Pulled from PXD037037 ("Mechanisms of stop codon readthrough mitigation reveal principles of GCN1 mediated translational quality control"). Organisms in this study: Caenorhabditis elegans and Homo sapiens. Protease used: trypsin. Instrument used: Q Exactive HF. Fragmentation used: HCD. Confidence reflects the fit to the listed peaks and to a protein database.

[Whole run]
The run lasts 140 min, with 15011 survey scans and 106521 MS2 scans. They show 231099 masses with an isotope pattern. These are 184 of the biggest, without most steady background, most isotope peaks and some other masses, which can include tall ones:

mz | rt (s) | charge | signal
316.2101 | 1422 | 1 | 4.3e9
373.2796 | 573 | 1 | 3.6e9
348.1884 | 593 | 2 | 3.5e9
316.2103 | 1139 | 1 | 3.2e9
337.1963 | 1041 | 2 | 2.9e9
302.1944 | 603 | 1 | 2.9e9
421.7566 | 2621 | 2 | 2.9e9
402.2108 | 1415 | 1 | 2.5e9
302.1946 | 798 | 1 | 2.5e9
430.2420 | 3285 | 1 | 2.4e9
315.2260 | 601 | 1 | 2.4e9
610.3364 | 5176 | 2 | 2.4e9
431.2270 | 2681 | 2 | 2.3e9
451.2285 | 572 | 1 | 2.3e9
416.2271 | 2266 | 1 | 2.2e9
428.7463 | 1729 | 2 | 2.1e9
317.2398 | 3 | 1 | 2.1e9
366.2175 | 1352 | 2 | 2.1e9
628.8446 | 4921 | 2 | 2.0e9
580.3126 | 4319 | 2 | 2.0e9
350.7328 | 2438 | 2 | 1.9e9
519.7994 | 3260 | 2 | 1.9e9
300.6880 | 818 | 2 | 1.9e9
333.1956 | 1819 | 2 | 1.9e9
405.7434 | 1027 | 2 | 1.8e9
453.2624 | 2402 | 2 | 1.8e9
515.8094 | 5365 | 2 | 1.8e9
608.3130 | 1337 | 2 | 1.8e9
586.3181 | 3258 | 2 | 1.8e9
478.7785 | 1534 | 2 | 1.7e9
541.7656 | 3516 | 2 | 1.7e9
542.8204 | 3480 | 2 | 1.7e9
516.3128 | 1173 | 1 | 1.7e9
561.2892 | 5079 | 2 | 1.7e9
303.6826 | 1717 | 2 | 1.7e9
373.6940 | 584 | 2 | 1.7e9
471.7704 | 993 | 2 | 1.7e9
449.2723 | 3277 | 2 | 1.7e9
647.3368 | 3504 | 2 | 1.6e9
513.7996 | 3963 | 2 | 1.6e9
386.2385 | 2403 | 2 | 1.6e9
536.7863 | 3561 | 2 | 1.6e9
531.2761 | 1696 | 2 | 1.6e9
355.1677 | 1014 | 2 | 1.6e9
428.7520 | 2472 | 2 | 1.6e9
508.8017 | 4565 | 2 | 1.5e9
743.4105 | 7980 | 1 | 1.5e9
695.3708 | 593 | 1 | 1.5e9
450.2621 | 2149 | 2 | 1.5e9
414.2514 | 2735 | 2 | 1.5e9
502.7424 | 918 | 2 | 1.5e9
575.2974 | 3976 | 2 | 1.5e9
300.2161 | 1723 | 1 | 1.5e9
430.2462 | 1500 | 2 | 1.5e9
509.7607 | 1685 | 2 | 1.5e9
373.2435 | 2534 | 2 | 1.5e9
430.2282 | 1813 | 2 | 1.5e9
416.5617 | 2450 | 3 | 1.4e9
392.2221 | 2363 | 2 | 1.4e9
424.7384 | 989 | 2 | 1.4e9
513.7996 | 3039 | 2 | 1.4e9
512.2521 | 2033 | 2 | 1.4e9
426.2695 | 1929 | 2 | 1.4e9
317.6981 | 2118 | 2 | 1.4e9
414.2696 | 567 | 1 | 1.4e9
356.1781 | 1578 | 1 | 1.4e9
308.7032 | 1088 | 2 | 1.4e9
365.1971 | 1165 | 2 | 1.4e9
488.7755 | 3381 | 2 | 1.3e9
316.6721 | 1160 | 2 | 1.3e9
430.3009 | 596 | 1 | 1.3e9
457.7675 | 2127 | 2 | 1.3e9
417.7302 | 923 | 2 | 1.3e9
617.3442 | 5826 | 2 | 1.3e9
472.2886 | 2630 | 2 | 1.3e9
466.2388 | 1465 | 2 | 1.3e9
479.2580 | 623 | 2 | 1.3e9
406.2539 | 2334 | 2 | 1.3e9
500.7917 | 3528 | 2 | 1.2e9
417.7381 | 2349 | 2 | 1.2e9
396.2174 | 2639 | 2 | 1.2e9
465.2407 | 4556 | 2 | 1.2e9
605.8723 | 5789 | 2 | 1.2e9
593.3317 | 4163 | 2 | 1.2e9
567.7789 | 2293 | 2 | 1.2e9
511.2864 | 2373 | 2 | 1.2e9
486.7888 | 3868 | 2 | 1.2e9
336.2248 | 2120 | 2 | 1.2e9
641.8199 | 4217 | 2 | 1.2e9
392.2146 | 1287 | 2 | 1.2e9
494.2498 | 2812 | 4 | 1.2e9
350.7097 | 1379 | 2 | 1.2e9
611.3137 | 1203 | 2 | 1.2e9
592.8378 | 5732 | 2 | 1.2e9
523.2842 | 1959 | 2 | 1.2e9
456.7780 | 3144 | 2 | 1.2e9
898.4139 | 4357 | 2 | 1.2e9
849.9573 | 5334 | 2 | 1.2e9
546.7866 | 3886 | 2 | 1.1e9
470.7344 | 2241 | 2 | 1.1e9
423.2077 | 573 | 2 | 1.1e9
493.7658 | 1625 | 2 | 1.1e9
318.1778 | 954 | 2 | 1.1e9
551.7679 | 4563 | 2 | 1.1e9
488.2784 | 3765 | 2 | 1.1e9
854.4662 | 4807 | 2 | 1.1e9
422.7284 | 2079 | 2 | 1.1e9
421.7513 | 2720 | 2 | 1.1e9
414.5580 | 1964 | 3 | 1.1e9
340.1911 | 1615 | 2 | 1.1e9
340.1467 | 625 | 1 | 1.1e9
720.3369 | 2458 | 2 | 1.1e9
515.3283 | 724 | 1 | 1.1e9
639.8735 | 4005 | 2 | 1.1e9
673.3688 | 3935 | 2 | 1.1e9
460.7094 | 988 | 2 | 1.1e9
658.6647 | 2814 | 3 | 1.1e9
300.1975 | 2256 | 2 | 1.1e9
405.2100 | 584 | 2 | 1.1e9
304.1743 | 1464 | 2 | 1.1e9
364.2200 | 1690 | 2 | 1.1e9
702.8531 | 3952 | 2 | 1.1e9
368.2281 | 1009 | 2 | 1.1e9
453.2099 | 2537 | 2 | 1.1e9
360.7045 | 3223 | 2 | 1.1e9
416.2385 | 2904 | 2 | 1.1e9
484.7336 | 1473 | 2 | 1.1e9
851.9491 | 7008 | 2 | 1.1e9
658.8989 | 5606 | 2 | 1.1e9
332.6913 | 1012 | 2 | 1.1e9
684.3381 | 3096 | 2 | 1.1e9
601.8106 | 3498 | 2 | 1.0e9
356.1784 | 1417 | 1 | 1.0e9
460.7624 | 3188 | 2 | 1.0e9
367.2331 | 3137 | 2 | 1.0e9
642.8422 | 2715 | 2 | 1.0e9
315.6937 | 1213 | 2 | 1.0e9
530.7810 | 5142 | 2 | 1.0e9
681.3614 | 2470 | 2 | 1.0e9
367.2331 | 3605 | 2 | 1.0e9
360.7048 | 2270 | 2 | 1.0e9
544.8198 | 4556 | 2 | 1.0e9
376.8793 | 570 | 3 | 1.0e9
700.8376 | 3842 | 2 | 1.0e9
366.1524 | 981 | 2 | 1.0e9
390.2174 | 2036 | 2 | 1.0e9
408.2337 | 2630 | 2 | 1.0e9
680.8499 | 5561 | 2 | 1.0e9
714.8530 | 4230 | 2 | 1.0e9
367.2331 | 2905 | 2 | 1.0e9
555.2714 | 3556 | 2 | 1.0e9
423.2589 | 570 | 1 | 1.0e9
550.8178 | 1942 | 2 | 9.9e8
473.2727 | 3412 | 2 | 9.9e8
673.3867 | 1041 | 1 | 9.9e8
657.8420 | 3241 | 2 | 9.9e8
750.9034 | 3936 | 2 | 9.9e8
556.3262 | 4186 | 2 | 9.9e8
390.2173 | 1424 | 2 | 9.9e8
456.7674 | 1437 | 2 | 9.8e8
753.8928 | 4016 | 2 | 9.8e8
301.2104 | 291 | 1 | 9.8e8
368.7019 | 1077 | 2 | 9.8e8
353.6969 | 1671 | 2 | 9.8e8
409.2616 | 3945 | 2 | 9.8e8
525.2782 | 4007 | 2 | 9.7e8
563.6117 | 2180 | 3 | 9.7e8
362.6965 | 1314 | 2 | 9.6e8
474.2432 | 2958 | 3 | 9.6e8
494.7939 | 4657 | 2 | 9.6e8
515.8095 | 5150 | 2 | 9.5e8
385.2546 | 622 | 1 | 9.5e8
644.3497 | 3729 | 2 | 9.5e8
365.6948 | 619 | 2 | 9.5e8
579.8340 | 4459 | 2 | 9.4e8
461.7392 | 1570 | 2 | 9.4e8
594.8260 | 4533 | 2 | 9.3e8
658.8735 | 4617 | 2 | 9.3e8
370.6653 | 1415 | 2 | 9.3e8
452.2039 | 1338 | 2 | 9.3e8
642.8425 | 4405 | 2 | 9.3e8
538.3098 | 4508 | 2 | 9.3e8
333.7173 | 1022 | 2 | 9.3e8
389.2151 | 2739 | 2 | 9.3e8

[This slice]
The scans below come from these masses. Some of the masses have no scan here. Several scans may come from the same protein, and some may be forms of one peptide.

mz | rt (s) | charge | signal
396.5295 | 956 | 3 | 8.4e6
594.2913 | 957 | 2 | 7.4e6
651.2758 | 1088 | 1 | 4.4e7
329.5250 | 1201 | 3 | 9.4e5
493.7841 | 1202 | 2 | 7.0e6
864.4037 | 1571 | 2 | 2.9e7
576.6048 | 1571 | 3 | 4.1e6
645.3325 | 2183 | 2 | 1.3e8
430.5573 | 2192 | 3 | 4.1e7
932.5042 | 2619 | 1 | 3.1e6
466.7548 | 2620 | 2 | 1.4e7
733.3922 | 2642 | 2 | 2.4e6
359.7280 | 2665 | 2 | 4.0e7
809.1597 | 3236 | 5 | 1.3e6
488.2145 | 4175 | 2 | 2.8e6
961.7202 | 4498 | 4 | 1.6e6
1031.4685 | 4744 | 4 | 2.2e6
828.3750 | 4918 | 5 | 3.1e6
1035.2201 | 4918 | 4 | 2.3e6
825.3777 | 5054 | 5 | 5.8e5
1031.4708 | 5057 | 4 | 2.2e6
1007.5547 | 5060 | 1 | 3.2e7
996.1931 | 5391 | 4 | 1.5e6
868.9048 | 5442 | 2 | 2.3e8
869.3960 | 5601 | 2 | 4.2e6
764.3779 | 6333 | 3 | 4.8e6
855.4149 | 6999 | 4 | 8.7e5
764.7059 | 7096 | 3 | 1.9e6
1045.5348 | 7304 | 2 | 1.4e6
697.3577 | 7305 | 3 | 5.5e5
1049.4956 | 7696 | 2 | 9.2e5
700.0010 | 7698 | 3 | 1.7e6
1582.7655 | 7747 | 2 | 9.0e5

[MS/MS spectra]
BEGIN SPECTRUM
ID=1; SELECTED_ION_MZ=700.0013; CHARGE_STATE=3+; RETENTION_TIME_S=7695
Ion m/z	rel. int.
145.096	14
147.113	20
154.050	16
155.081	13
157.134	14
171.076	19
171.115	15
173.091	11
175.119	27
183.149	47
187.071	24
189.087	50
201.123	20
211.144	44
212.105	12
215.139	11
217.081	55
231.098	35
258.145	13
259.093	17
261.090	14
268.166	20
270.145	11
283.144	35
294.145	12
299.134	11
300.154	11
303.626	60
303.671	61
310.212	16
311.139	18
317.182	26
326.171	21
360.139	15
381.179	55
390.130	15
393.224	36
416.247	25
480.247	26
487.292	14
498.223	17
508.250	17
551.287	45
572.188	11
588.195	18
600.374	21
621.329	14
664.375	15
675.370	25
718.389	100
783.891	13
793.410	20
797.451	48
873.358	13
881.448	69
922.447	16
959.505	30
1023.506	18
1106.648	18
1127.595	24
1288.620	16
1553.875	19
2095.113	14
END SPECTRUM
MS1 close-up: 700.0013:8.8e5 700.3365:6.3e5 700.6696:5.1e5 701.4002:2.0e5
Peak annotations: 147.113 y1 | 294.145 y2 | 381.179 y3 | 480.247 y4 | 551.287 y5 | 664.375 y6 | 793.410 y7 | 922.447 y8 | 1023.506 y9 | 217.081 b2 | 317.182 y3-CH4SO | 416.247 y4-CH4SO | 600.374 y6-CH4SO | 959.505 y9-CH4SO | 588.195 b5-H2O | 873.358 b8-H2O | 189.087 a2 | 258.145 AVS internal | 360.139 TEE internal | 390.130 EME internal
ID: SEMEEALTAITEELAVSM[Oxidation]K
How sure: 99%
Not ruled out: -
Source protein: Neurofilament medium polypeptide (NEFM, P07197, Homo sapiens)

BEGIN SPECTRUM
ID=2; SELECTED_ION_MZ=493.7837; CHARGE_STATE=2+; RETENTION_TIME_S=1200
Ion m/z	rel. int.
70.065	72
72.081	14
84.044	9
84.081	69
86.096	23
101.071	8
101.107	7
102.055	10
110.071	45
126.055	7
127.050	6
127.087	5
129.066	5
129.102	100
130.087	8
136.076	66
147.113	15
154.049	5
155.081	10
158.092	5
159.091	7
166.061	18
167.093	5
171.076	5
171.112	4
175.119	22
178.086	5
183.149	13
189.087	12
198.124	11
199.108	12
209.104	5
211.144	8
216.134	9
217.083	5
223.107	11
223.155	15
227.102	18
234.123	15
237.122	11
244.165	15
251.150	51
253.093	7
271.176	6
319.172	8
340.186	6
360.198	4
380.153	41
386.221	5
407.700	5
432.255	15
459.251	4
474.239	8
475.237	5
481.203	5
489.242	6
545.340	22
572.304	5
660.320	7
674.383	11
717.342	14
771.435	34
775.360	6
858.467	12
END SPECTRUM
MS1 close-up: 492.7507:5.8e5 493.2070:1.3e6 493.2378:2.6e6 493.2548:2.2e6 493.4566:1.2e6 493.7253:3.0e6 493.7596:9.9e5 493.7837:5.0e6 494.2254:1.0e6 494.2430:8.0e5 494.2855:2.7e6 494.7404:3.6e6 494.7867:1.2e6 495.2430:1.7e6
Peak annotations: 175.119 y1 | 319.172 y3 | 432.255 y4 | 545.340 y5 | 674.383 y6 | 771.435 y7 | 386.221 y7 2+ | 858.467 y8 | 216.134 b2 | 158.092 y1-NH3 | 198.124 b2-H2O | 199.108 b2-NH3 | 101.107 a1 | 340.186 PEI internal | 70.065 immonium P | 84.044 immonium E-H2O | 84.081 immonium K-NH3 | 86.096 immonium L/I | 102.055 immonium E
ID: KSPEIISGR
How sure: 95%
Not ruled out: -
Source protein: Mitochondrial pyruvate carrier 1 (MPC1, Q9Y5U8, Homo sapiens)

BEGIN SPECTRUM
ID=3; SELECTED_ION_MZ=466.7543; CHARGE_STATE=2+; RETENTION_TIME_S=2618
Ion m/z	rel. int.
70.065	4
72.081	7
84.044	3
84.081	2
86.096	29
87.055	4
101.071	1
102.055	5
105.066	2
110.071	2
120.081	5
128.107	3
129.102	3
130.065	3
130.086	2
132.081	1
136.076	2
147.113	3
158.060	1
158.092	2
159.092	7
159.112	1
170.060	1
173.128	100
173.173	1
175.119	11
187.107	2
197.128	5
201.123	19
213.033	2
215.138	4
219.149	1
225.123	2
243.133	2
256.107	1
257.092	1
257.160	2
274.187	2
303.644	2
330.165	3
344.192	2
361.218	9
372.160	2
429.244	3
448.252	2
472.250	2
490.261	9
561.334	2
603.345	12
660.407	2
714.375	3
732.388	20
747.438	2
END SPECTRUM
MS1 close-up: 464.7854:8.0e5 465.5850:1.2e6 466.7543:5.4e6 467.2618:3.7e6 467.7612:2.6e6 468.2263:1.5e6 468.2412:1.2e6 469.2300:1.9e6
Peak annotations: 175.119 y1 | 274.187 y2 | 361.218 y3 | 490.261 y4 | 603.345 y5 | 732.388 y6 | 201.123 b2 | 330.165 b3 | 158.092 y1-NH3 | 257.160 y2-NH3 | 344.192 y3-NH3 | 472.250 y4-H2O | 714.375 y6-H2O | 173.128 a2 | 159.112 SV-CO internal | 187.107 SV internal | 215.138 IE-CO internal | 225.123 IE-H2O internal | 243.133 IE internal | 72.081 immonium V | 84.044 immonium E-H2O | 86.096 immonium L/I | 102.055 immonium E
ID: SIELESVR
How sure: 99%
Not ruled out: -
Source protein: Neurofilament medium polypeptide (NEFM, P07197, Homo sapiens)

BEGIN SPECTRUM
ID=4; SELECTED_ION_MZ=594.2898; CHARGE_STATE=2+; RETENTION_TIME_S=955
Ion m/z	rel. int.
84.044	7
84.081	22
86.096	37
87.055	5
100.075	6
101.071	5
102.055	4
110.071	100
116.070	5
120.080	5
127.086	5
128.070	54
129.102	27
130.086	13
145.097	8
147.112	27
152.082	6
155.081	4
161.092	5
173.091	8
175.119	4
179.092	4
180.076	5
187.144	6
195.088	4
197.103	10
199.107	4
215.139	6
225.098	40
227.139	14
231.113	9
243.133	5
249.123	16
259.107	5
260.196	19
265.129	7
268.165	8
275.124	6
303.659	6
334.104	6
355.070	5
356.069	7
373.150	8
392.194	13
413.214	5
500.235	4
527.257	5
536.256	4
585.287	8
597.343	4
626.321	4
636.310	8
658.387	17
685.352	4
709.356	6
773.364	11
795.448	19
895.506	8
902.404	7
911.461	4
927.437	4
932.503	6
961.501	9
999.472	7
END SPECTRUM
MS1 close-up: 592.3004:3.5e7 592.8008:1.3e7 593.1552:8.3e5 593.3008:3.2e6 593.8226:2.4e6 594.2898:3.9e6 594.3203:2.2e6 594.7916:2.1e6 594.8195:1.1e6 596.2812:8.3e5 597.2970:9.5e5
Peak annotations: 147.112 y1 | 413.214 y3 | 527.257 y4 | 626.321 y5 | 773.364 y6 | 902.404 y7 | 173.091 b2 | 129.102 y1-H2O | 130.086 y1-NH3 | 155.081 b2-H2O | 268.165 b3-H2O | 145.097 a2 | 585.287 parent-H2O 2+ | 84.044 immonium E-H2O | 84.081 immonium K-NH3 | 86.096 immonium L/I | 87.055 immonium N | 102.055 immonium E | 110.071 immonium H
ID: ATLEM[Oxidation]VNHEK
How sure: 99%
Not ruled out: -
Source protein: Neurofilament medium polypeptide (NEFM, P07197, Homo sapiens)

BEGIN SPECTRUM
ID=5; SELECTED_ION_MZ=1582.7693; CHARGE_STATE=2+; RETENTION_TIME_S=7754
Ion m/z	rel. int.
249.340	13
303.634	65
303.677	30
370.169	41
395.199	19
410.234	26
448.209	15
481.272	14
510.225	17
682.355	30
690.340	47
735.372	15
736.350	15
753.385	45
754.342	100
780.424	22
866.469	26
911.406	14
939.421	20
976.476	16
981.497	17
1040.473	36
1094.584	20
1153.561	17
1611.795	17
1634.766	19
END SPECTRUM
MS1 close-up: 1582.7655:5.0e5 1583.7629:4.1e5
Peak annotations: 395.199 y3 | 510.225 y4 | 754.342 y6 | 939.421 y8 | 1040.473 y9 | 1153.561 y10 | 370.169 b4 | 682.355 b7 | 753.385 b8 | 866.469 b9 | 981.497 b10 | 1094.584 b11 | 690.340 y6-CH4SO | 976.476 y9-CH4SO | 735.372 b8-H2O | 736.350 b8-NH3
ID: SNPAIQAAIDLTAGAAGGTAC[Carbamidomethyl]VLTGQPFDTM[Oxidation]K at M+1
How sure: 90%
Not ruled out: -
Source protein: Mitochondrial ornithine transporter 1 (SLC25A15, Q9Y619, Homo sapiens)

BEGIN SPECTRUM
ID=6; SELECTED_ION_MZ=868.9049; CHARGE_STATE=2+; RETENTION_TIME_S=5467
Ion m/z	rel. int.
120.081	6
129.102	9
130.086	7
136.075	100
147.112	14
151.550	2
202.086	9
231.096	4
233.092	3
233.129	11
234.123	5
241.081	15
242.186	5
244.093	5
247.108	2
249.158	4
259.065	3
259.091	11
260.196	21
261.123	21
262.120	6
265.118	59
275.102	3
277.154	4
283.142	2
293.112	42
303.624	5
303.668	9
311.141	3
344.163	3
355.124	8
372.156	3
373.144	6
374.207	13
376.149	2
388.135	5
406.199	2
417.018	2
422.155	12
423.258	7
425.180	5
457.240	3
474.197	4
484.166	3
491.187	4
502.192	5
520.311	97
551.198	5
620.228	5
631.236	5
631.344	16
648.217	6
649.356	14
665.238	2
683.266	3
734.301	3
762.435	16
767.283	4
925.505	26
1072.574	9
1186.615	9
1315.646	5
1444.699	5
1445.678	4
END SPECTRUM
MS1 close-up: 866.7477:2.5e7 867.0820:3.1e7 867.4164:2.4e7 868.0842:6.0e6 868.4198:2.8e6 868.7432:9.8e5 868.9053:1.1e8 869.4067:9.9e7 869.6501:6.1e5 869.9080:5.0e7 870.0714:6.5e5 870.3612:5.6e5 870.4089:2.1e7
Peak annotations: 147.112 y1 | 260.196 y2 | 423.258 y3 | 520.311 y4 | 649.356 y5 | 762.435 y6 | 925.505 y7 | 1072.574 y8 | 1186.615 y9 | 1315.646 y10 | 1444.699 y11 | 293.112 b2 | 422.155 b3 | 551.198 b4 | 665.238 b5 | 129.102 y1-H2O | 130.086 y1-NH3 | 242.186 y2-H2O | 631.344 y5-H2O | 275.102 b2-H2O | 648.217 b5-NH3 | 265.118 a2 | 231.096 EE-CO internal | 233.129 PY-CO internal | 234.123 NF-CO internal | 241.081 EE-H2O internal | 244.093 EN internal | 249.158 YL-CO internal | 259.091 EE internal | 261.123 PY internal | 262.120 NF internal | 277.154 YL internal | 283.142 FY-CO internal | 311.141 FY internal | 374.207 PYL internal | 388.135 EEE internal | 406.199 YLE internal | 425.180 NFY internal | 120.081 immonium F | 136.075 immonium Y
ID: YEEENFYLEPYLK
How sure: 99%
Not ruled out: -
Source protein: Cytochrome b-c1 complex subunit 7 (UQCRB, P14927, Homo sapiens)

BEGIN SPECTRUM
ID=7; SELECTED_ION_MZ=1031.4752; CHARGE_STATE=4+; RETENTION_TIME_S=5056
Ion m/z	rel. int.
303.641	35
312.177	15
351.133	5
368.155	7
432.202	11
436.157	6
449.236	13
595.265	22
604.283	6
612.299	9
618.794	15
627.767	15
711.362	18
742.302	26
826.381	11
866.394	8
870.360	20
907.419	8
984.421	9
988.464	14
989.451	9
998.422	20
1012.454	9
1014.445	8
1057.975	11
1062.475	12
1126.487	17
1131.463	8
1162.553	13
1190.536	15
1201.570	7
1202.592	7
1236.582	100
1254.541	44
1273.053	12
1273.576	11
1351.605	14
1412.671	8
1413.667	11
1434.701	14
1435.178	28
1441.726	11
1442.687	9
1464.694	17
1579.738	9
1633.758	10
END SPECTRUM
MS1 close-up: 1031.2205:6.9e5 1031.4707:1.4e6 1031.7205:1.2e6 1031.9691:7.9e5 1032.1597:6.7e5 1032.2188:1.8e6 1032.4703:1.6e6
Peak annotations: 312.177 y2 | 449.236 y3 | 612.299 y4 | 711.362 y5 | 826.381 y6 | 1236.582 y10 | 618.794 y10 2+ | 1579.738 y13 | 1273.053 y22 2+ | 1434.701 y25 2+ | 432.202 b4 | 595.265 b5 | 742.302 b6 | 870.360 b7 | 998.422 b8 | 1126.487 b9 | 1254.541 b10 | 627.767 b10 2+ | 1351.605 b11 | 1464.694 b12 | 1633.758 y14-NH3 | 1062.475 b9-CH4SO | 1190.536 b10-CH4SO
ID: RGSMYM[Oxidation]QQQQPLLSTQDFNMAADIDPQNADVYHHR at M+1
How sure: 80%
Not ruled out: RGSMYM[Oxidation]QQQQPLLSTQDFN[Deamidated]MAADIDPQNADVYHHR, 20%
A deamidated peptide is hard to tell from a heavier isotope of the unmodified one.
Source protein: Mitochondrial import receptor subunit TOM70 (TOMM70, O94826, Homo sapiens)

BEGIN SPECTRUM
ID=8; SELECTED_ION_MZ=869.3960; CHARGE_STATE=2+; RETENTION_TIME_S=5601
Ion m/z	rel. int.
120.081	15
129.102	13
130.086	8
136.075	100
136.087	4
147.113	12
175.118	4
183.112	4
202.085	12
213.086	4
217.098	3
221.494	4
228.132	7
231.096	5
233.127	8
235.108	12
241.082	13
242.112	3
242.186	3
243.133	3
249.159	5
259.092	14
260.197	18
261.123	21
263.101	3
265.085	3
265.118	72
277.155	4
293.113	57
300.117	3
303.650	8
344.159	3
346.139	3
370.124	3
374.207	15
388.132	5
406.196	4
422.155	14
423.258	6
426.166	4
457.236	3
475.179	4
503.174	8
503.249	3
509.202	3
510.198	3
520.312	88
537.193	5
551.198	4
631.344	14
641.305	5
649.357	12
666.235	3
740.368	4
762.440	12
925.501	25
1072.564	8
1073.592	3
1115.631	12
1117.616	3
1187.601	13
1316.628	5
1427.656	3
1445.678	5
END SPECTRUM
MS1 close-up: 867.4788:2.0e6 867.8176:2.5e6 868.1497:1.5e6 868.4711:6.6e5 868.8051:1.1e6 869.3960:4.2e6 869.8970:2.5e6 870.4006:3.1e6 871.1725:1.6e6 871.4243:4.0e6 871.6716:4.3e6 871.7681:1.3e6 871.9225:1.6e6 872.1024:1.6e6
Against scan 6, the neutral mass is about 0.98 Da heavier. The peaks in common include scan 6's y1, y2, y3, y4, y5, y6, y7 and y8. Moved by the same mass: that scan's b5 to 666.235, y9 to 1187.601, y10 to 1316.628, y11 to 1445.678.
Peak annotations: 147.113 y1 | 260.197 y2 | 423.258 y3 | 520.312 y4 | 649.357 y5 | 762.440 y6 | 925.501 y7 | 1072.564 y8 | 1187.601 y9 | 1316.628 y10 | 1445.678 y11 | 293.113 b2 | 422.155 b3 | 551.198 b4 | 666.235 b5 | 129.102 y1-H2O | 130.086 y1-NH3 | 242.186 y2-H2O | 631.344 y5-H2O | 1427.656 y11-H2O | 265.118 a2 | 231.096 EE-CO internal | 233.127 PY-CO internal | 235.108 N[Deamidated]F-CO internal | 241.082 EE-H2O internal | 243.133 LE internal | 249.159 YL-CO internal | 259.092 EE internal | 261.123 PY internal | 263.101 N[Deamidated]F internal | 277.155 YL internal | 370.124 EEE-H2O internal | 374.207 PYL internal | 388.132 EEE internal | 406.196 YLE internal | 426.166 N[Deamidated]FY internal | 503.249 YLEP internal | 120.081 immonium F | 136.075 immonium Y
ID: YEEEN[Deamidated]FYLEPYLK
How sure: 99%
Not ruled out: -
Source protein: Cytochrome b-c1 complex subunit 7 (UQCRB, P14927, Homo sapiens)

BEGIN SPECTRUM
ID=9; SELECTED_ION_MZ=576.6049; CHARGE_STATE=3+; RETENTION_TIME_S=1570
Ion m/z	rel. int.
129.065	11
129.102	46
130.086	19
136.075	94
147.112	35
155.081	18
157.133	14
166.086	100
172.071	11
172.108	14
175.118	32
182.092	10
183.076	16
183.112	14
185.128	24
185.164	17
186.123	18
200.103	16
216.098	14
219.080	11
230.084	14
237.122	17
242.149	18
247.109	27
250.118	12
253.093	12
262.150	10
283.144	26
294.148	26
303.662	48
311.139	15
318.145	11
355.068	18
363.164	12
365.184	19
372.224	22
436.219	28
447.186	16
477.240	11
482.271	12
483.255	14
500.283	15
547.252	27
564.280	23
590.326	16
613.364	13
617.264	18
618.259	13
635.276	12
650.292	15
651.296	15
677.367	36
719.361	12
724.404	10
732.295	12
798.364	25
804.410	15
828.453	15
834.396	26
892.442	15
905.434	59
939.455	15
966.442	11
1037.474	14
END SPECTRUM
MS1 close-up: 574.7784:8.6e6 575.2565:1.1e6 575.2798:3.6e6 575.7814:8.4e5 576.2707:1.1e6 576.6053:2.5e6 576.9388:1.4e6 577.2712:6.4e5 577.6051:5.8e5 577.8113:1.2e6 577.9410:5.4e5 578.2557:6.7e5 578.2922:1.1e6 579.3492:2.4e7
Peak annotations: 147.112 y1 | 294.148 y2 | 365.184 y3 | 436.219 y4 | 564.280 y5 | 677.367 y6 | 200.103 b2 | 363.164 b3 | 635.276 b6 | 129.102 y1-H2O | 130.086 y1-NH3 | 372.224 y4-CH4SO | 500.283 y5-CH4SO | 547.252 y5-NH3 | 613.364 y6-CH4SO | 828.453 y8-CH4SO | 182.092 b2-H2O | 183.076 b2-NH3 | 447.186 b4-NH3 | 617.264 b6-H2O | 732.295 b7-NH3 | 172.108 a2 | 136.075 immonium Y
ID: QAYTGNNSSQIQAAM[Oxidation]K
How sure: 99%
Not ruled out: -
Source protein: Mitochondrial import receptor subunit TOM70 (TOMM70, O94826, Homo sapiens)

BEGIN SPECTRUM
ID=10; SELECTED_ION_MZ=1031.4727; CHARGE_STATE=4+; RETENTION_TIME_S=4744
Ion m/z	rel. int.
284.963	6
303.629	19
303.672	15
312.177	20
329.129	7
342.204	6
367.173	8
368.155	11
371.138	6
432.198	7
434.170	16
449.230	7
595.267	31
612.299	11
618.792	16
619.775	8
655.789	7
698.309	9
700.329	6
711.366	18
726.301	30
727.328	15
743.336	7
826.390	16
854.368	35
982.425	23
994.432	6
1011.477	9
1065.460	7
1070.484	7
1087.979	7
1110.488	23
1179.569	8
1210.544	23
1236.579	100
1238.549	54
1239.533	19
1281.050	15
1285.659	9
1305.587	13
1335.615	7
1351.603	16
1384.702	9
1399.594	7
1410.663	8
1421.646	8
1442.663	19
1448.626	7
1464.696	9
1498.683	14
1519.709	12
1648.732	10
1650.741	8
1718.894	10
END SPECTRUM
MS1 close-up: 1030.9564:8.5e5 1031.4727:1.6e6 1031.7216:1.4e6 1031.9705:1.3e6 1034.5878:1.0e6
Peak annotations: 312.177 y2 | 449.230 y3 | 612.299 y4 | 711.366 y5 | 826.390 y6 | 1011.477 y8 | 1236.579 y10 | 618.792 y10 2+ | 1351.603 y11 | 1464.696 y12 | 1650.741 y14 | 1065.460 y18 2+ | 1281.050 y22 2+ | 1442.663 y25 2+ | 432.198 b4 | 595.267 b5 | 726.301 b6 | 854.368 b7 | 982.425 b8 | 1110.488 b9 | 1238.549 b10 | 619.775 b10 2+ | 1335.615 b11 | 1070.484 b18 2+ | 1648.732 b29 2+ | 994.432 y8-NH3 | 1410.663 y25-CH4SO 2+ | 698.309 a6 | 1210.544 a10
ID: RGSMYMQQQQPLLSTQDFNM[Oxidation]AADIDPQNADVYHHR at M+1
How sure: 99%
Not ruled out: -
Source protein: Mitochondrial import receptor subunit TOM70 (TOMM70, O94826, Homo sapiens)

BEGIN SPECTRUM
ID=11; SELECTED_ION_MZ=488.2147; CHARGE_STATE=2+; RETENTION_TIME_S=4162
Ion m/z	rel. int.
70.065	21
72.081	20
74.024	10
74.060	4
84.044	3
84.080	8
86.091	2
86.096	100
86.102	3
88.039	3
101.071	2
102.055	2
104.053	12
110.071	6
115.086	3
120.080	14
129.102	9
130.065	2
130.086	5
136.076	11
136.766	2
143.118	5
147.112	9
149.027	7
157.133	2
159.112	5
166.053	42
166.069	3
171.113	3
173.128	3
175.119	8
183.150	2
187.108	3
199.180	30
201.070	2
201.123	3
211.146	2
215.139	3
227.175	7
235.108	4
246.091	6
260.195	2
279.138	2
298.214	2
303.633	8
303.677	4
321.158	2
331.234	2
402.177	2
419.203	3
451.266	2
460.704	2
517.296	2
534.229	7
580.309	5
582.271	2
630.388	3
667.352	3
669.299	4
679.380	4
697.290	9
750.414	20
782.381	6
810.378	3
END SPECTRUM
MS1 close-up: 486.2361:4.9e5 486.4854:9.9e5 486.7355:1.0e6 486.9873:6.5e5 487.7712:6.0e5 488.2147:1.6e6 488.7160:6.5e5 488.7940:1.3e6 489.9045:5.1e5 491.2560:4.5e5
Peak annotations: 166.053 y1 | 279.138 y2 | 419.203 b3 | 534.229 b4 | 697.290 b5 | 810.378 b6 | 102.055 y1-CH4SO | 215.139 y2-CH4SO | 402.177 b3-NH3 | 88.039 a1 | 235.108 a2 | 669.299 a5 | 782.381 a6 | 86.096 immonium L/I | 104.053 immonium M | 120.080 immonium F | 136.076 immonium Y
ID: DFRDYLM[Oxidation]
How sure: 90%
Not ruled out: -
Source protein: Mitochondrial pyruvate carrier 1 (MPC1, Q9Y5U8, Homo sapiens)

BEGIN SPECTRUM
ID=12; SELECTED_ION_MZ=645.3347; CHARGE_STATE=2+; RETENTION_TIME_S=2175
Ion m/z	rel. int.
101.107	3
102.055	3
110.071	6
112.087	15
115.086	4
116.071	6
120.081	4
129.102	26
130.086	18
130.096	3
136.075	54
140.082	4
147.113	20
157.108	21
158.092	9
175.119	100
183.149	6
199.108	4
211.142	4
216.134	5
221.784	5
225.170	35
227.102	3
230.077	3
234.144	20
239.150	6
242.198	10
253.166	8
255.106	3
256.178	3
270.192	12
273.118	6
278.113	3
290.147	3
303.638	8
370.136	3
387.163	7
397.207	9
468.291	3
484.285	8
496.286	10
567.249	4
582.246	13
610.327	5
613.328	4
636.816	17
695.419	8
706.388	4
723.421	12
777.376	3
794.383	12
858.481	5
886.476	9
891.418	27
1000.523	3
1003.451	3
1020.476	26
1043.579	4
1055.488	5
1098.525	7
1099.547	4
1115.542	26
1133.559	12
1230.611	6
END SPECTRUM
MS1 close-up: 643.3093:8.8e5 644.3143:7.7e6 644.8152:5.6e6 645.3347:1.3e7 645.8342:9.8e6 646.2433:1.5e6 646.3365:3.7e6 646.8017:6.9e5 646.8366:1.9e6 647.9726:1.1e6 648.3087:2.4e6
Peak annotations: 175.119 y1 | 290.147 y2 | 567.249 y4 | 794.383 y6 | 1020.476 y8 | 1133.559 y9 | 270.192 b2 | 496.286 b4 | 610.327 b5 | 723.421 b6 | 886.476 b7 | 1000.523 b8 | 1115.542 b9 | 157.108 y1-H2O | 158.092 y1-NH3 | 273.118 y2-NH3 | 387.163 y3-NH3 | 1003.451 y8-NH3 | 253.166 b2-NH3 | 706.388 b6-NH3 | 1098.525 b9-NH3 | 242.198 a2 | 468.291 a4 | 695.419 a6 | 858.481 a7 | 636.816 parent-NH3 2+ | 183.149 LP-CO internal | 199.108 PE-CO internal | 211.142 LP internal | 227.102 PE internal | 230.077 ND internal | 278.113 YN internal | 102.055 immonium E | 112.087 immonium R-NH3 | 136.075 immonium Y
ID: RLPENLYNDR
How sure: 99%
Not ruled out: -
Source protein: Cytochrome b-c1 complex subunit 7 (UQCRB, P14927, Homo sapiens)

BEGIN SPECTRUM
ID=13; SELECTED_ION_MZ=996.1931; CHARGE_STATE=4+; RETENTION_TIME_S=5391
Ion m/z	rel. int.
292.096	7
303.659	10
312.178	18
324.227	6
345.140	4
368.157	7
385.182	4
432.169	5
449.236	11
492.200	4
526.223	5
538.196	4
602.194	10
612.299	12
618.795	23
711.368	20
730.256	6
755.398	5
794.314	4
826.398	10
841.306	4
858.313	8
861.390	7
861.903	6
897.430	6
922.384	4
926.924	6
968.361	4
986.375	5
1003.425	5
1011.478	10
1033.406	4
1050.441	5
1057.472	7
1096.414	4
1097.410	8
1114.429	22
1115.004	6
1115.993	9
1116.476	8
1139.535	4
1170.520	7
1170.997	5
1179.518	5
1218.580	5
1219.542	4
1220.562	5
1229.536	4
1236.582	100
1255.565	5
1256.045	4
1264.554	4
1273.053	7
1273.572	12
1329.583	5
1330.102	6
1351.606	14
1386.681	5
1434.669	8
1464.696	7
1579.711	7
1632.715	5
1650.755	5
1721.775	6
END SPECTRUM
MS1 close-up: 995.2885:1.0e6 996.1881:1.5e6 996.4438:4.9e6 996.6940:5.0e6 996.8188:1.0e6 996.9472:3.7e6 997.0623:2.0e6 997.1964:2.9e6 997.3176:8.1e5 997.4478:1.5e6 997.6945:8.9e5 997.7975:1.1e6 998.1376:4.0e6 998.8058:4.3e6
Peak annotations: 312.178 y2 | 449.236 y3 | 612.299 y4 | 711.368 y5 | 826.398 y6 | 897.430 y7 | 1011.478 y8 | 1139.535 y9 | 1236.582 y10 | 618.795 y10 2+ | 1351.606 y11 | 1464.696 y12 | 1579.711 y13 | 1650.755 y14 | 1721.775 y15 | 861.390 y15 2+ | 926.924 y16 2+ | 1057.472 y18 2+ | 1115.004 y19 2+ | 1229.536 y21 2+ | 1273.053 y22 2+ | 1329.583 y23 2+ | 1434.669 y25 2+ | 292.096 b3 | 602.194 b5 | 730.256 b6 | 858.313 b7 | 986.375 b8 | 1114.429 b9 | 1218.580 y10-H2O | 1219.542 y10-NH3 | 1170.520 y20-NH3 2+ | 1264.554 y22-NH3 2+ | 538.196 b5-CH4SO | 794.314 b7-CH4SO | 968.361 b8-H2O | 1096.414 b9-H2O | 1097.410 b9-NH3 | 324.227 PLL internal | 345.140 TQD internal | 385.182 QQQ internal | 432.169 STQD internal | 526.223 PQNAD internal
ID: GSM[Oxidation]YM[Oxidation]QQQQPLLSTQDFNMAADIDPQNADVYHHR
How sure: 99%
Not ruled out: -
Source protein: Mitochondrial import receptor subunit TOM70 (TOMM70, O94826, Homo sapiens)

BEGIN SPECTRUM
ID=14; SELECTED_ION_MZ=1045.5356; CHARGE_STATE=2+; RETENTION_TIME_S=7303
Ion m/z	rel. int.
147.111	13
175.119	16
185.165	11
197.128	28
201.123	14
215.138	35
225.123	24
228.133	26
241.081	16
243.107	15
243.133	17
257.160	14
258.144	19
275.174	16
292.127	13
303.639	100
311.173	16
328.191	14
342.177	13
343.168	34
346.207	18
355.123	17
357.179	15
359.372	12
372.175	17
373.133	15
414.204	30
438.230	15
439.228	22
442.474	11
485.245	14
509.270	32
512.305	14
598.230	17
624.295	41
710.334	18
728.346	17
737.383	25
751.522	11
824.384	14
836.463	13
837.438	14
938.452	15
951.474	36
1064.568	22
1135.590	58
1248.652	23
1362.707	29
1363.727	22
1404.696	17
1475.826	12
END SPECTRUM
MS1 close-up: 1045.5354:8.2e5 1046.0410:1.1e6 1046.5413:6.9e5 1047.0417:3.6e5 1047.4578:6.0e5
Peak annotations: 147.111 y1 | 275.174 y2 | 438.230 y3 | 509.270 y4 | 624.295 y5 | 737.383 y6 | 836.463 y7 | 951.474 y8 | 1064.568 y9 | 1135.590 y10 | 1362.707 y12 | 1475.826 y13 | 243.133 b2 | 372.175 b3 | 728.346 b6 | 257.160 y2-H2O | 258.144 y2-NH3 | 225.123 b2-H2O | 598.230 b5-NH3 | 710.334 b6-H2O | 824.384 b7-H2O | 938.452 b8-NH3 | 215.138 a2 | 228.133 NL internal | 292.127 YQ internal | 342.177 NLN internal | 355.123 EEN-H2O internal | 373.133 EEN internal
ID: ELEENLNIAIDVIDAYQK
How sure: 99%
Not ruled out: -
Source protein: Ataxin-10 (ATXN10, Q9UBB4, Homo sapiens)

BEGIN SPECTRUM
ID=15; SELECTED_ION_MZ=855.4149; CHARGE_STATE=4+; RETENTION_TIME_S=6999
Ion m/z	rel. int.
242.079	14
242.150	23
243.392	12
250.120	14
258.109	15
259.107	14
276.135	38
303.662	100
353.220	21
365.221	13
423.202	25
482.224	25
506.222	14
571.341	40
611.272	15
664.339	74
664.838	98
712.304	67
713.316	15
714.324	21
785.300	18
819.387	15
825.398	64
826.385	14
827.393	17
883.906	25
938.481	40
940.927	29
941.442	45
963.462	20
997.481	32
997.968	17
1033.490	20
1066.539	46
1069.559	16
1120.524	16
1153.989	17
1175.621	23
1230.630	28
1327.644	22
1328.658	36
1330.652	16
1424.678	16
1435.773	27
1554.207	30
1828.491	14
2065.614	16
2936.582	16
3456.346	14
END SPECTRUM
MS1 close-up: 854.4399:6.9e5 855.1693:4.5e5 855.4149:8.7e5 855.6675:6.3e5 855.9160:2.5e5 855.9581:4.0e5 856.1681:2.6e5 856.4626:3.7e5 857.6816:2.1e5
Peak annotations: 482.224 y3 | 712.304 y5 | 825.398 y6 | 938.481 y7 | 1066.539 y8 | 611.272 b6 | 819.387 b15 2+ | 883.906 b16 2+ | 941.442 b17 2+ | 997.968 b18 2+ | 1033.490 b19 2+ | 1120.524 b21 2+
ID: SSHAVELAC[Carbamidomethyl]RDPSQVEN[Deamidated]LASSLQLITEC[Carbamidomethyl]FR
How sure: 85%
Not ruled out: -
Source protein: Ataxin-10 (ATXN10, Q9UBB4, Homo sapiens)

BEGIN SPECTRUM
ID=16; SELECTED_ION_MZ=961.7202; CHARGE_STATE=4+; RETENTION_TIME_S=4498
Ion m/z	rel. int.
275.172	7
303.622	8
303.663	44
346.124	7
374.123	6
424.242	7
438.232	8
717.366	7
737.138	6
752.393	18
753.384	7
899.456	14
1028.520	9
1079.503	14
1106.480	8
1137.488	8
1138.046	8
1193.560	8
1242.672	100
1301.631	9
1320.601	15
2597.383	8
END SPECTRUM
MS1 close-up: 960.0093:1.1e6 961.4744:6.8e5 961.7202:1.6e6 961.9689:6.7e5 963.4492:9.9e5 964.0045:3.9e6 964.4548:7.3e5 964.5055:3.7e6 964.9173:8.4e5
Peak annotations: none made
ID: no confident match

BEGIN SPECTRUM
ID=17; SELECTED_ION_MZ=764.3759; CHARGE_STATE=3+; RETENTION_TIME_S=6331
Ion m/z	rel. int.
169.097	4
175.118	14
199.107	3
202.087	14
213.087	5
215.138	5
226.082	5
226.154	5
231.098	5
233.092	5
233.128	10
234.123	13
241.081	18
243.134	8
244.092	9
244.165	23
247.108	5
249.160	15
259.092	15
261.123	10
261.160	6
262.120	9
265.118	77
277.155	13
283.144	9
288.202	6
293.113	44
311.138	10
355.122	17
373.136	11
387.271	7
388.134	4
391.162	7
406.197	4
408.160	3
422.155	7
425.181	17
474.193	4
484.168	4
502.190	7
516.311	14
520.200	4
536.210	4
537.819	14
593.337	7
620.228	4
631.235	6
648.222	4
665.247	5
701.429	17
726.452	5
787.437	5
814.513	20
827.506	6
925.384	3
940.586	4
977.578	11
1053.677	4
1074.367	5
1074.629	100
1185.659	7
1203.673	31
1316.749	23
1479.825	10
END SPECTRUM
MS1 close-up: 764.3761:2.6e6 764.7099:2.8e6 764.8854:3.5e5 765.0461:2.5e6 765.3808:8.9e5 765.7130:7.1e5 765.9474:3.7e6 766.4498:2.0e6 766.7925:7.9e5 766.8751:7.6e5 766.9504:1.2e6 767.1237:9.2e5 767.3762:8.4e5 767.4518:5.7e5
Relative to scan 6, the neutral mass is about 554.31 Da heavier. Shared peaks include that scan's b2, b3 and b5. Shifted by that mass: that scan's y1 to 701.429 (y5 here), y2 to 814.513 (y6 here), y3 to 977.578 (y7 here), y4 to 1074.629 (y8 here), y5 to 1203.673 (y9 here).
Peak annotations: 175.118 y1 | 288.202 y2 | 387.271 y3 | 516.311 y4 | 701.429 y5 | 814.513 y6 | 977.578 y7 | 1074.629 y8 | 537.819 y8 2+ | 1203.673 y9 | 1316.749 y10 | 1479.825 y11 | 293.113 b2 | 422.155 b3 | 665.247 b5 | 1185.659 y9-H2O | 593.337 y9-H2O 2+ | 265.118 a2 | 215.138 LE-CO internal | 226.082 EN-H2O internal | 231.098 EE-CO internal | 233.128 PY-CO internal | 234.123 NF-CO internal | 241.081 EE-H2O internal | 243.134 LE internal | 244.092 EN internal | 249.160 YL-CO internal | 259.092 EE internal | 261.123 PY internal | 262.120 NF internal | 277.155 YL internal | 283.144 FY-CO internal | 311.138 FY internal | 355.122 EEN-H2O internal | 373.136 EEN internal | 388.134 EEE internal | 391.162 ENF internal | 406.197 YLE internal | 425.181 NFY internal | 520.200 EENF internal | 787.437 PYLK[Carbamidomethyl]EV internal
ID: YEEENFYLEPYLK[Carbamidomethyl]EVIR
How sure: 90%
Not ruled out: -
Source protein: Cytochrome b-c1 complex subunit 7 (UQCRB, P14927, Homo sapiens)

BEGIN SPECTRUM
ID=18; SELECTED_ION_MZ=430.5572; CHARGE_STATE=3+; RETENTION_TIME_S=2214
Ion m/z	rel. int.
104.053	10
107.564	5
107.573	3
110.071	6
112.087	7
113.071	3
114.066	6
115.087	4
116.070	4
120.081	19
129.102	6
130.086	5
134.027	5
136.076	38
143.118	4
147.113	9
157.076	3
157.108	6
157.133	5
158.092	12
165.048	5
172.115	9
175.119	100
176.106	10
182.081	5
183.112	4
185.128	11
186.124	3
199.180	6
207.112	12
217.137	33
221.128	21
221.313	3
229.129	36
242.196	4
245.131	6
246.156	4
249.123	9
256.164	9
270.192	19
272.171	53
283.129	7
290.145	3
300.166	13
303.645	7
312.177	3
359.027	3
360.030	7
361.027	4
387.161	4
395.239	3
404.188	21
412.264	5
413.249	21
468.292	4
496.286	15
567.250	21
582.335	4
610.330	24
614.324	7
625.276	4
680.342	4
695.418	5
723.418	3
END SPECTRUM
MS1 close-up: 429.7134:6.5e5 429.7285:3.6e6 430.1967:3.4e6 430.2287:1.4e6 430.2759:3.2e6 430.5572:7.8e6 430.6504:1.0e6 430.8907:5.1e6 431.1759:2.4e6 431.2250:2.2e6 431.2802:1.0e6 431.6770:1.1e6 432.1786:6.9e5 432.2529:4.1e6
Same neutral mass as scan 12, at another charge. The peaks in common include that scan's b2, b4, b5, b6, y1, y2 and y4.
Peak annotations: 175.119 y1 | 290.145 y2 | 404.188 y3 | 567.250 y4 | 270.192 b2 | 496.286 b4 | 610.330 b5 | 723.418 b6 | 157.108 y1-H2O | 158.092 y1-NH3 | 387.161 y3-NH3 | 242.196 a2 | 468.292 a4 | 582.335 a5 | 695.418 a6 | 112.087 immonium R-NH3 | 136.076 immonium Y
ID: RLPENLYNDR
How sure: 99%
Not ruled out: -
Source protein: Cytochrome b-c1 complex subunit 7 (UQCRB, P14927, Homo sapiens)

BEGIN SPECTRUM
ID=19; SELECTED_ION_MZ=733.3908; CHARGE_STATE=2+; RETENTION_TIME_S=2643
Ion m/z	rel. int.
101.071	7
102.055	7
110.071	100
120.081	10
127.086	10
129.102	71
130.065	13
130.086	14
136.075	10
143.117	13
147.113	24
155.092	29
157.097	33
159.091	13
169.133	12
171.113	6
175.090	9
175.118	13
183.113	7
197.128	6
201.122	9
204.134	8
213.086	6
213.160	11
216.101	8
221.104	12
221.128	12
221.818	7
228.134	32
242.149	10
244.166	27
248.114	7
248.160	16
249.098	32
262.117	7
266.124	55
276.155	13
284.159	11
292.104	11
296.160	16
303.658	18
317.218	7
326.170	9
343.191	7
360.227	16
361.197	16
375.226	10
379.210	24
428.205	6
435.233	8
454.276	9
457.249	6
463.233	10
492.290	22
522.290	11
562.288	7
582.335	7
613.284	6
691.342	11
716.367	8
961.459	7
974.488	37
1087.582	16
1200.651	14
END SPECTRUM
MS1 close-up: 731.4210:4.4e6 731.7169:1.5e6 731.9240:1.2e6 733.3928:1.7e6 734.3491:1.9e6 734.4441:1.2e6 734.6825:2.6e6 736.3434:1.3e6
Peak annotations: 147.113 y1 | 248.160 y2 | 562.288 y4 | 691.342 y5 | 974.488 y7 | 1087.582 y8 | 1200.651 y9 | 266.124 b2 | 379.210 b3 | 492.290 b4 | 129.102 y1-H2O | 130.086 y1-NH3 | 248.114 b2-H2O | 249.098 b2-NH3 | 361.197 b3-H2O | 242.149 QI internal | 284.159 PK[Carboxymethyl] internal | 101.071 immonium Q | 102.055 immonium E | 110.071 immonium H | 159.091 immonium W
ID: HQILPK[Carboxymethyl]EQWTK
How sure: 75%
Not ruled out: -
Source protein: Cytochrome b-c1 complex subunit 7 (UQCRB, P14927, Homo sapiens), if the peptide is right

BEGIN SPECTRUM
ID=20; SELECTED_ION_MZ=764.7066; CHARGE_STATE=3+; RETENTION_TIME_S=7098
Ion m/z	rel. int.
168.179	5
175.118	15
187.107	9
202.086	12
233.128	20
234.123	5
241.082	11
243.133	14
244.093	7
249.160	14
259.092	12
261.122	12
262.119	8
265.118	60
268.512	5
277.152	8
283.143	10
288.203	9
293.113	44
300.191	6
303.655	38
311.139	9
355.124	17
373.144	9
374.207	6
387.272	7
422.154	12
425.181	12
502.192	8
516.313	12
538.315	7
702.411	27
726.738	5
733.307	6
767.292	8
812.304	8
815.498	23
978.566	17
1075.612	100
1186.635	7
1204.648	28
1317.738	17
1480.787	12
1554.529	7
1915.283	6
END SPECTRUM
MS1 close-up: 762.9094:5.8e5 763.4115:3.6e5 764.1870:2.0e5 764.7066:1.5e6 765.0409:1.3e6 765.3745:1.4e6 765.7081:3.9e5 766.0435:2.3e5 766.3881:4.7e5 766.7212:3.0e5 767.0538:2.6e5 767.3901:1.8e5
Compared with scan 17, the neutral mass is about 0.99 Da heavier. Recurring here: that scan's b2, b3, y1, y2, y3 and y4. Moved by the same mass, divided by the ion's charge: that scan's y5 to 702.411, y6 to 815.498, y7 to 978.566, y8 to 1075.612, y8 2+ to 538.315.
Peak annotations: 175.118 y1 | 288.203 y2 | 387.272 y3 | 516.313 y4 | 702.411 y5 | 815.498 y6 | 978.566 y7 | 1075.612 y8 | 538.315 y8 2+ | 1204.648 y9 | 1317.738 y10 | 1480.787 y11 | 293.113 b2 | 422.154 b3 | 812.304 b6 | 1186.635 y9-H2O | 265.118 a2 | 233.128 PY-CO internal | 234.123 NF-CO internal | 241.082 EE-H2O internal | 243.133 LE internal | 244.093 EN internal | 249.160 YL-CO internal | 259.092 EE internal | 261.122 PY internal | 262.119 NF internal | 277.152 YL internal | 283.143 FY-CO internal | 300.191 LK[Carboxymethyl] internal | 311.139 FY internal | 374.207 PYL internal | 425.181 NFY internal
ID: YEEENFYLEPYLK[Carboxymethyl]EVIR
How sure: 75%
Not ruled out: -
Source protein: Cytochrome b-c1 complex subunit 7 (UQCRB, P14927, Homo sapiens), if the peptide is right

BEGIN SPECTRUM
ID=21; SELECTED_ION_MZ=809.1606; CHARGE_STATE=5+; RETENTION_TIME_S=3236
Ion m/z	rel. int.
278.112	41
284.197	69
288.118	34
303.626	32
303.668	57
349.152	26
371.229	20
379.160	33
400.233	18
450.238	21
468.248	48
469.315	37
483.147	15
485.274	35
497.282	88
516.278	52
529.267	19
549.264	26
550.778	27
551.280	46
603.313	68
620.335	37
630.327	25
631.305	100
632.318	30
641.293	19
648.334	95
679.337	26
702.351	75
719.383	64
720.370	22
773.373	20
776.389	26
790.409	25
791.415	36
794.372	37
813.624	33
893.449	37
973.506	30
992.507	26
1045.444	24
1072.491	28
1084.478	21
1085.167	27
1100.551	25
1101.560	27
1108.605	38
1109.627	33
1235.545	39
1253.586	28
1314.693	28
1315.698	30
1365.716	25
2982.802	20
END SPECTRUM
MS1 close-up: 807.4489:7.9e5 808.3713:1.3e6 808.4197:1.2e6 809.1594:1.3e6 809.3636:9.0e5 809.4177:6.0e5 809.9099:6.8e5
Peak annotations: none made
ID: no peptide assigned

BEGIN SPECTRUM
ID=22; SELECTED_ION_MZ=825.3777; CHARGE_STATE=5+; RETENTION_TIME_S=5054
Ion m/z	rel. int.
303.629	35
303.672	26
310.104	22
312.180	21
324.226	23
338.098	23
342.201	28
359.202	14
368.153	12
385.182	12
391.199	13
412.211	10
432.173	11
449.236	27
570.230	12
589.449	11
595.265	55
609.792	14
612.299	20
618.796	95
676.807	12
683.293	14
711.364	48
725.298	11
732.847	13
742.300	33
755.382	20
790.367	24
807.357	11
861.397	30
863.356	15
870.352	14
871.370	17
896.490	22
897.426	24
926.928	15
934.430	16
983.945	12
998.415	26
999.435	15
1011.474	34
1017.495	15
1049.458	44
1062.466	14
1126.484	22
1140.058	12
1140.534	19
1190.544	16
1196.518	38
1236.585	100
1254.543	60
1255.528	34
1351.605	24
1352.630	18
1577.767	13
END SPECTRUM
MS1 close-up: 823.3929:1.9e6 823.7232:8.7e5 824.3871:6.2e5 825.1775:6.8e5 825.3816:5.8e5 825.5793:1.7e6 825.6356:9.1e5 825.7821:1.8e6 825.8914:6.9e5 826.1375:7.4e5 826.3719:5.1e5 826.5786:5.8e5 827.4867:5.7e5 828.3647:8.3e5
Peak annotations: 312.180 y2 | 449.236 y3 | 612.299 y4 | 711.364 y5 | 897.426 y7 | 1011.474 y8 | 1236.585 y10 | 618.796 y10 2+ | 790.367 y13 2+ | 861.397 y15 2+ | 926.928 y16 2+ | 983.945 y17 2+ | 595.265 b5 | 742.300 b6 | 870.352 b7 | 998.415 b8 | 1126.484 b9 | 1254.543 b10 | 1351.605 b11 | 732.847 b12 2+ | 1577.767 b13 | 609.792 y10-H2O 2+ | 324.226 PLL internal | 385.182 QQQ internal | 432.173 STQD internal
ID: RGSMYM[Oxidation]QQQQPLLSTQDFNMAADIDPQNADVYHHR at M+1
How sure: 90%
Not ruled out: -
Source protein: Mitochondrial import receptor subunit TOM70 (TOMM70, O94826, Homo sapiens)

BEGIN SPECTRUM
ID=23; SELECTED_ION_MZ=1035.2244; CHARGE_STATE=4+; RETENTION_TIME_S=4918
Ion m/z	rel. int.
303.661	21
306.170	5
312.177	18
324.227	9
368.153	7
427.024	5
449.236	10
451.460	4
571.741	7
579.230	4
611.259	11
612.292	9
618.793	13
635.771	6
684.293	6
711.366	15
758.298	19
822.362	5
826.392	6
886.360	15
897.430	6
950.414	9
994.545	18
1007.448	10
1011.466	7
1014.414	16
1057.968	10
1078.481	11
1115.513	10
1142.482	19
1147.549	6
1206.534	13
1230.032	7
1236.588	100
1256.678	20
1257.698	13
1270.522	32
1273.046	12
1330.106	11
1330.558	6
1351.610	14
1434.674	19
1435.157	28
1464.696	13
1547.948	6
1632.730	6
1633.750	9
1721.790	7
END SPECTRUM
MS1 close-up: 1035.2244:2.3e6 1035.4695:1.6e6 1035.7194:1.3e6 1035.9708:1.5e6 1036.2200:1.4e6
Compared with scan 13, the neutral mass is about 156.13 Da heavier. Recurring here: scan 13's y8, y10, y10 2+, y11, y12, y15, y22 2+ and y25 2+. Moved by the same mass: scan 13's b8 to 1142.482 (b9 here).
Peak annotations: 312.177 y2 | 449.236 y3 | 612.292 y4 | 711.366 y5 | 826.392 y6 | 897.430 y7 | 1011.466 y8 | 1236.588 y10 | 618.793 y10 2+ | 1351.610 y11 | 1464.696 y12 | 1721.790 y15 | 1273.046 y22 2+ | 1434.674 y25 2+ | 611.259 b5 | 758.298 b6 | 886.360 b7 | 1014.414 b8 | 1142.482 b9 | 571.741 b9 2+ | 1270.522 b10 | 635.771 b10 2+ | 684.293 b11 2+ | 1632.730 y14-H2O | 1633.750 y14-NH3 | 950.414 b8-CH4SO | 1206.534 b10-CH4SO | 324.227 PLL internal
ID: RGSM[Oxidation]YM[Oxidation]QQQQPLLSTQDFNMAADIDPQNADVYHHR
How sure: 90%
Not ruled out: -
Source protein: Mitochondrial import receptor subunit TOM70 (TOMM70, O94826, Homo sapiens)

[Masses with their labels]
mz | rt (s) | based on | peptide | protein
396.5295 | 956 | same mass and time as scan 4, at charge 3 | ATLEM[Oxidation]VNHEK | NEFM
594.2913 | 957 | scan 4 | ATLEM[Oxidation]VNHEK | NEFM
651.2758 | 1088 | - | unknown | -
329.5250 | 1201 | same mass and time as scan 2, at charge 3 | KSPEIISGR | MPC1
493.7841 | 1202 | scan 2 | KSPEIISGR | MPC1
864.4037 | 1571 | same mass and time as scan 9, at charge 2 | QAYTGNNSSQIQAAM[Oxidation]K | TOMM70
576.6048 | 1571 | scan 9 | QAYTGNNSSQIQAAM[Oxidation]K | TOMM70
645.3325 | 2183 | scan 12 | RLPENLYNDR | UQCRB
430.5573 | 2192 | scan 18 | RLPENLYNDR | UQCRB
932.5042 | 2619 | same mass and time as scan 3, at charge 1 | SIELESVR | NEFM
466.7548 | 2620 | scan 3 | SIELESVR | NEFM
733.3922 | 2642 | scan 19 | HQILPK[Carboxymethyl]EQWTK (uncertain) | UQCRB, if the peptide is right
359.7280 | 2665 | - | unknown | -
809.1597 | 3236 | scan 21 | unknown | -
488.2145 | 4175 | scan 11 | DFRDYLM[Oxidation] | MPC1
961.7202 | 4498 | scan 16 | unknown | -
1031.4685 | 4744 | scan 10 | RGSMYMQQQQPLLSTQDFNM[Oxidation]AADIDPQNADVYHHR at M+1 | TOMM70
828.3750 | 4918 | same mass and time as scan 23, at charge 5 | RGSM[Oxidation]YM[Oxidation]QQQQPLLSTQDFNMAADIDPQNADVYHHR | TOMM70
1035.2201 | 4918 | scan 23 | RGSM[Oxidation]YM[Oxidation]QQQQPLLSTQDFNMAADIDPQNADVYHHR | TOMM70
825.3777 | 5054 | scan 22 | RGSMYM[Oxidation]QQQQPLLSTQDFNMAADIDPQNADVYHHR at M+1 | TOMM70
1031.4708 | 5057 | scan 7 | RGSMYM[Oxidation]QQQQPLLSTQDFNMAADIDPQNADVYHHR at M+1 (uncertain) | TOMM70
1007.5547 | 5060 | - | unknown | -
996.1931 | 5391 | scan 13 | GSM[Oxidation]YM[Oxidation]QQQQPLLSTQDFNMAADIDPQNADVYHHR | TOMM70
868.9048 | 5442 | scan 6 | YEEENFYLEPYLK | UQCRB
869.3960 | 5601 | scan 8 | YEEEN[Deamidated]FYLEPYLK | UQCRB
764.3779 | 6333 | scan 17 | YEEENFYLEPYLK[Carbamidomethyl]EVIR | UQCRB
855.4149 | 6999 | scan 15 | SSHAVELAC[Carbamidomethyl]RDPSQVEN[Deamidated]LASSLQLITEC[Carbamidomethyl]FR | ATXN10
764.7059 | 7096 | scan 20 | YEEENFYLEPYLK[Carboxymethyl]EVIR (uncertain) | UQCRB, if the peptide is right
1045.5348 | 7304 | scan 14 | ELEENLNIAIDVIDAYQK | ATXN10
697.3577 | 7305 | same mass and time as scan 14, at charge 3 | ELEENLNIAIDVIDAYQK | ATXN10
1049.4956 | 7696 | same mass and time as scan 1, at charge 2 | SEMEEALTAITEELAVSM[Oxidation]K | NEFM
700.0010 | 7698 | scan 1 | SEMEEALTAITEELAVSM[Oxidation]K | NEFM
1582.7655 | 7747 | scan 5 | SNPAIQAAIDLTAGAAGGTAC[Carbamidomethyl]VLTGQPFDTM[Oxidation]K at M+1 | SLC25A15

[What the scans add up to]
- Scans 1, 3 and 4: 3 peptides of Neurofilament medium polypeptide (NEFM, P07197, Homo sapiens). These scans cover residues 159-168, 328-335 and 467-485 of its 916 residues.
- Scans 2 and 11: 2 peptides of Mitochondrial pyruvate carrier 1 (MPC1, Q9Y5U8, Homo sapiens). These scans cover residues 17-23 and 46-54 of its 109 residues.
- Scans 6, 8, 12, 17 and 18: 3 peptides of Cytochrome b-c1 complex subunit 7 (UQCRB, P14927, Homo sapiens). These scans cover residues 50-59 and 84-100 of its 111 residues. Scans 19 and 20 may belong here too.
- Scans 7, 9, 10, 13, 22 and 23: 3 peptides of Mitochondrial import receptor subunit TOM70 (TOMM70, O94826, Homo sapiens). These scans cover residues 373-407 and 448-463 of its 608 residues.
- Scans 14 and 15: 2 peptides of Ataxin-10 (ATXN10, Q9UBB4, Homo sapiens). These scans cover residues 57-86 and 192-209 of its 475 residues.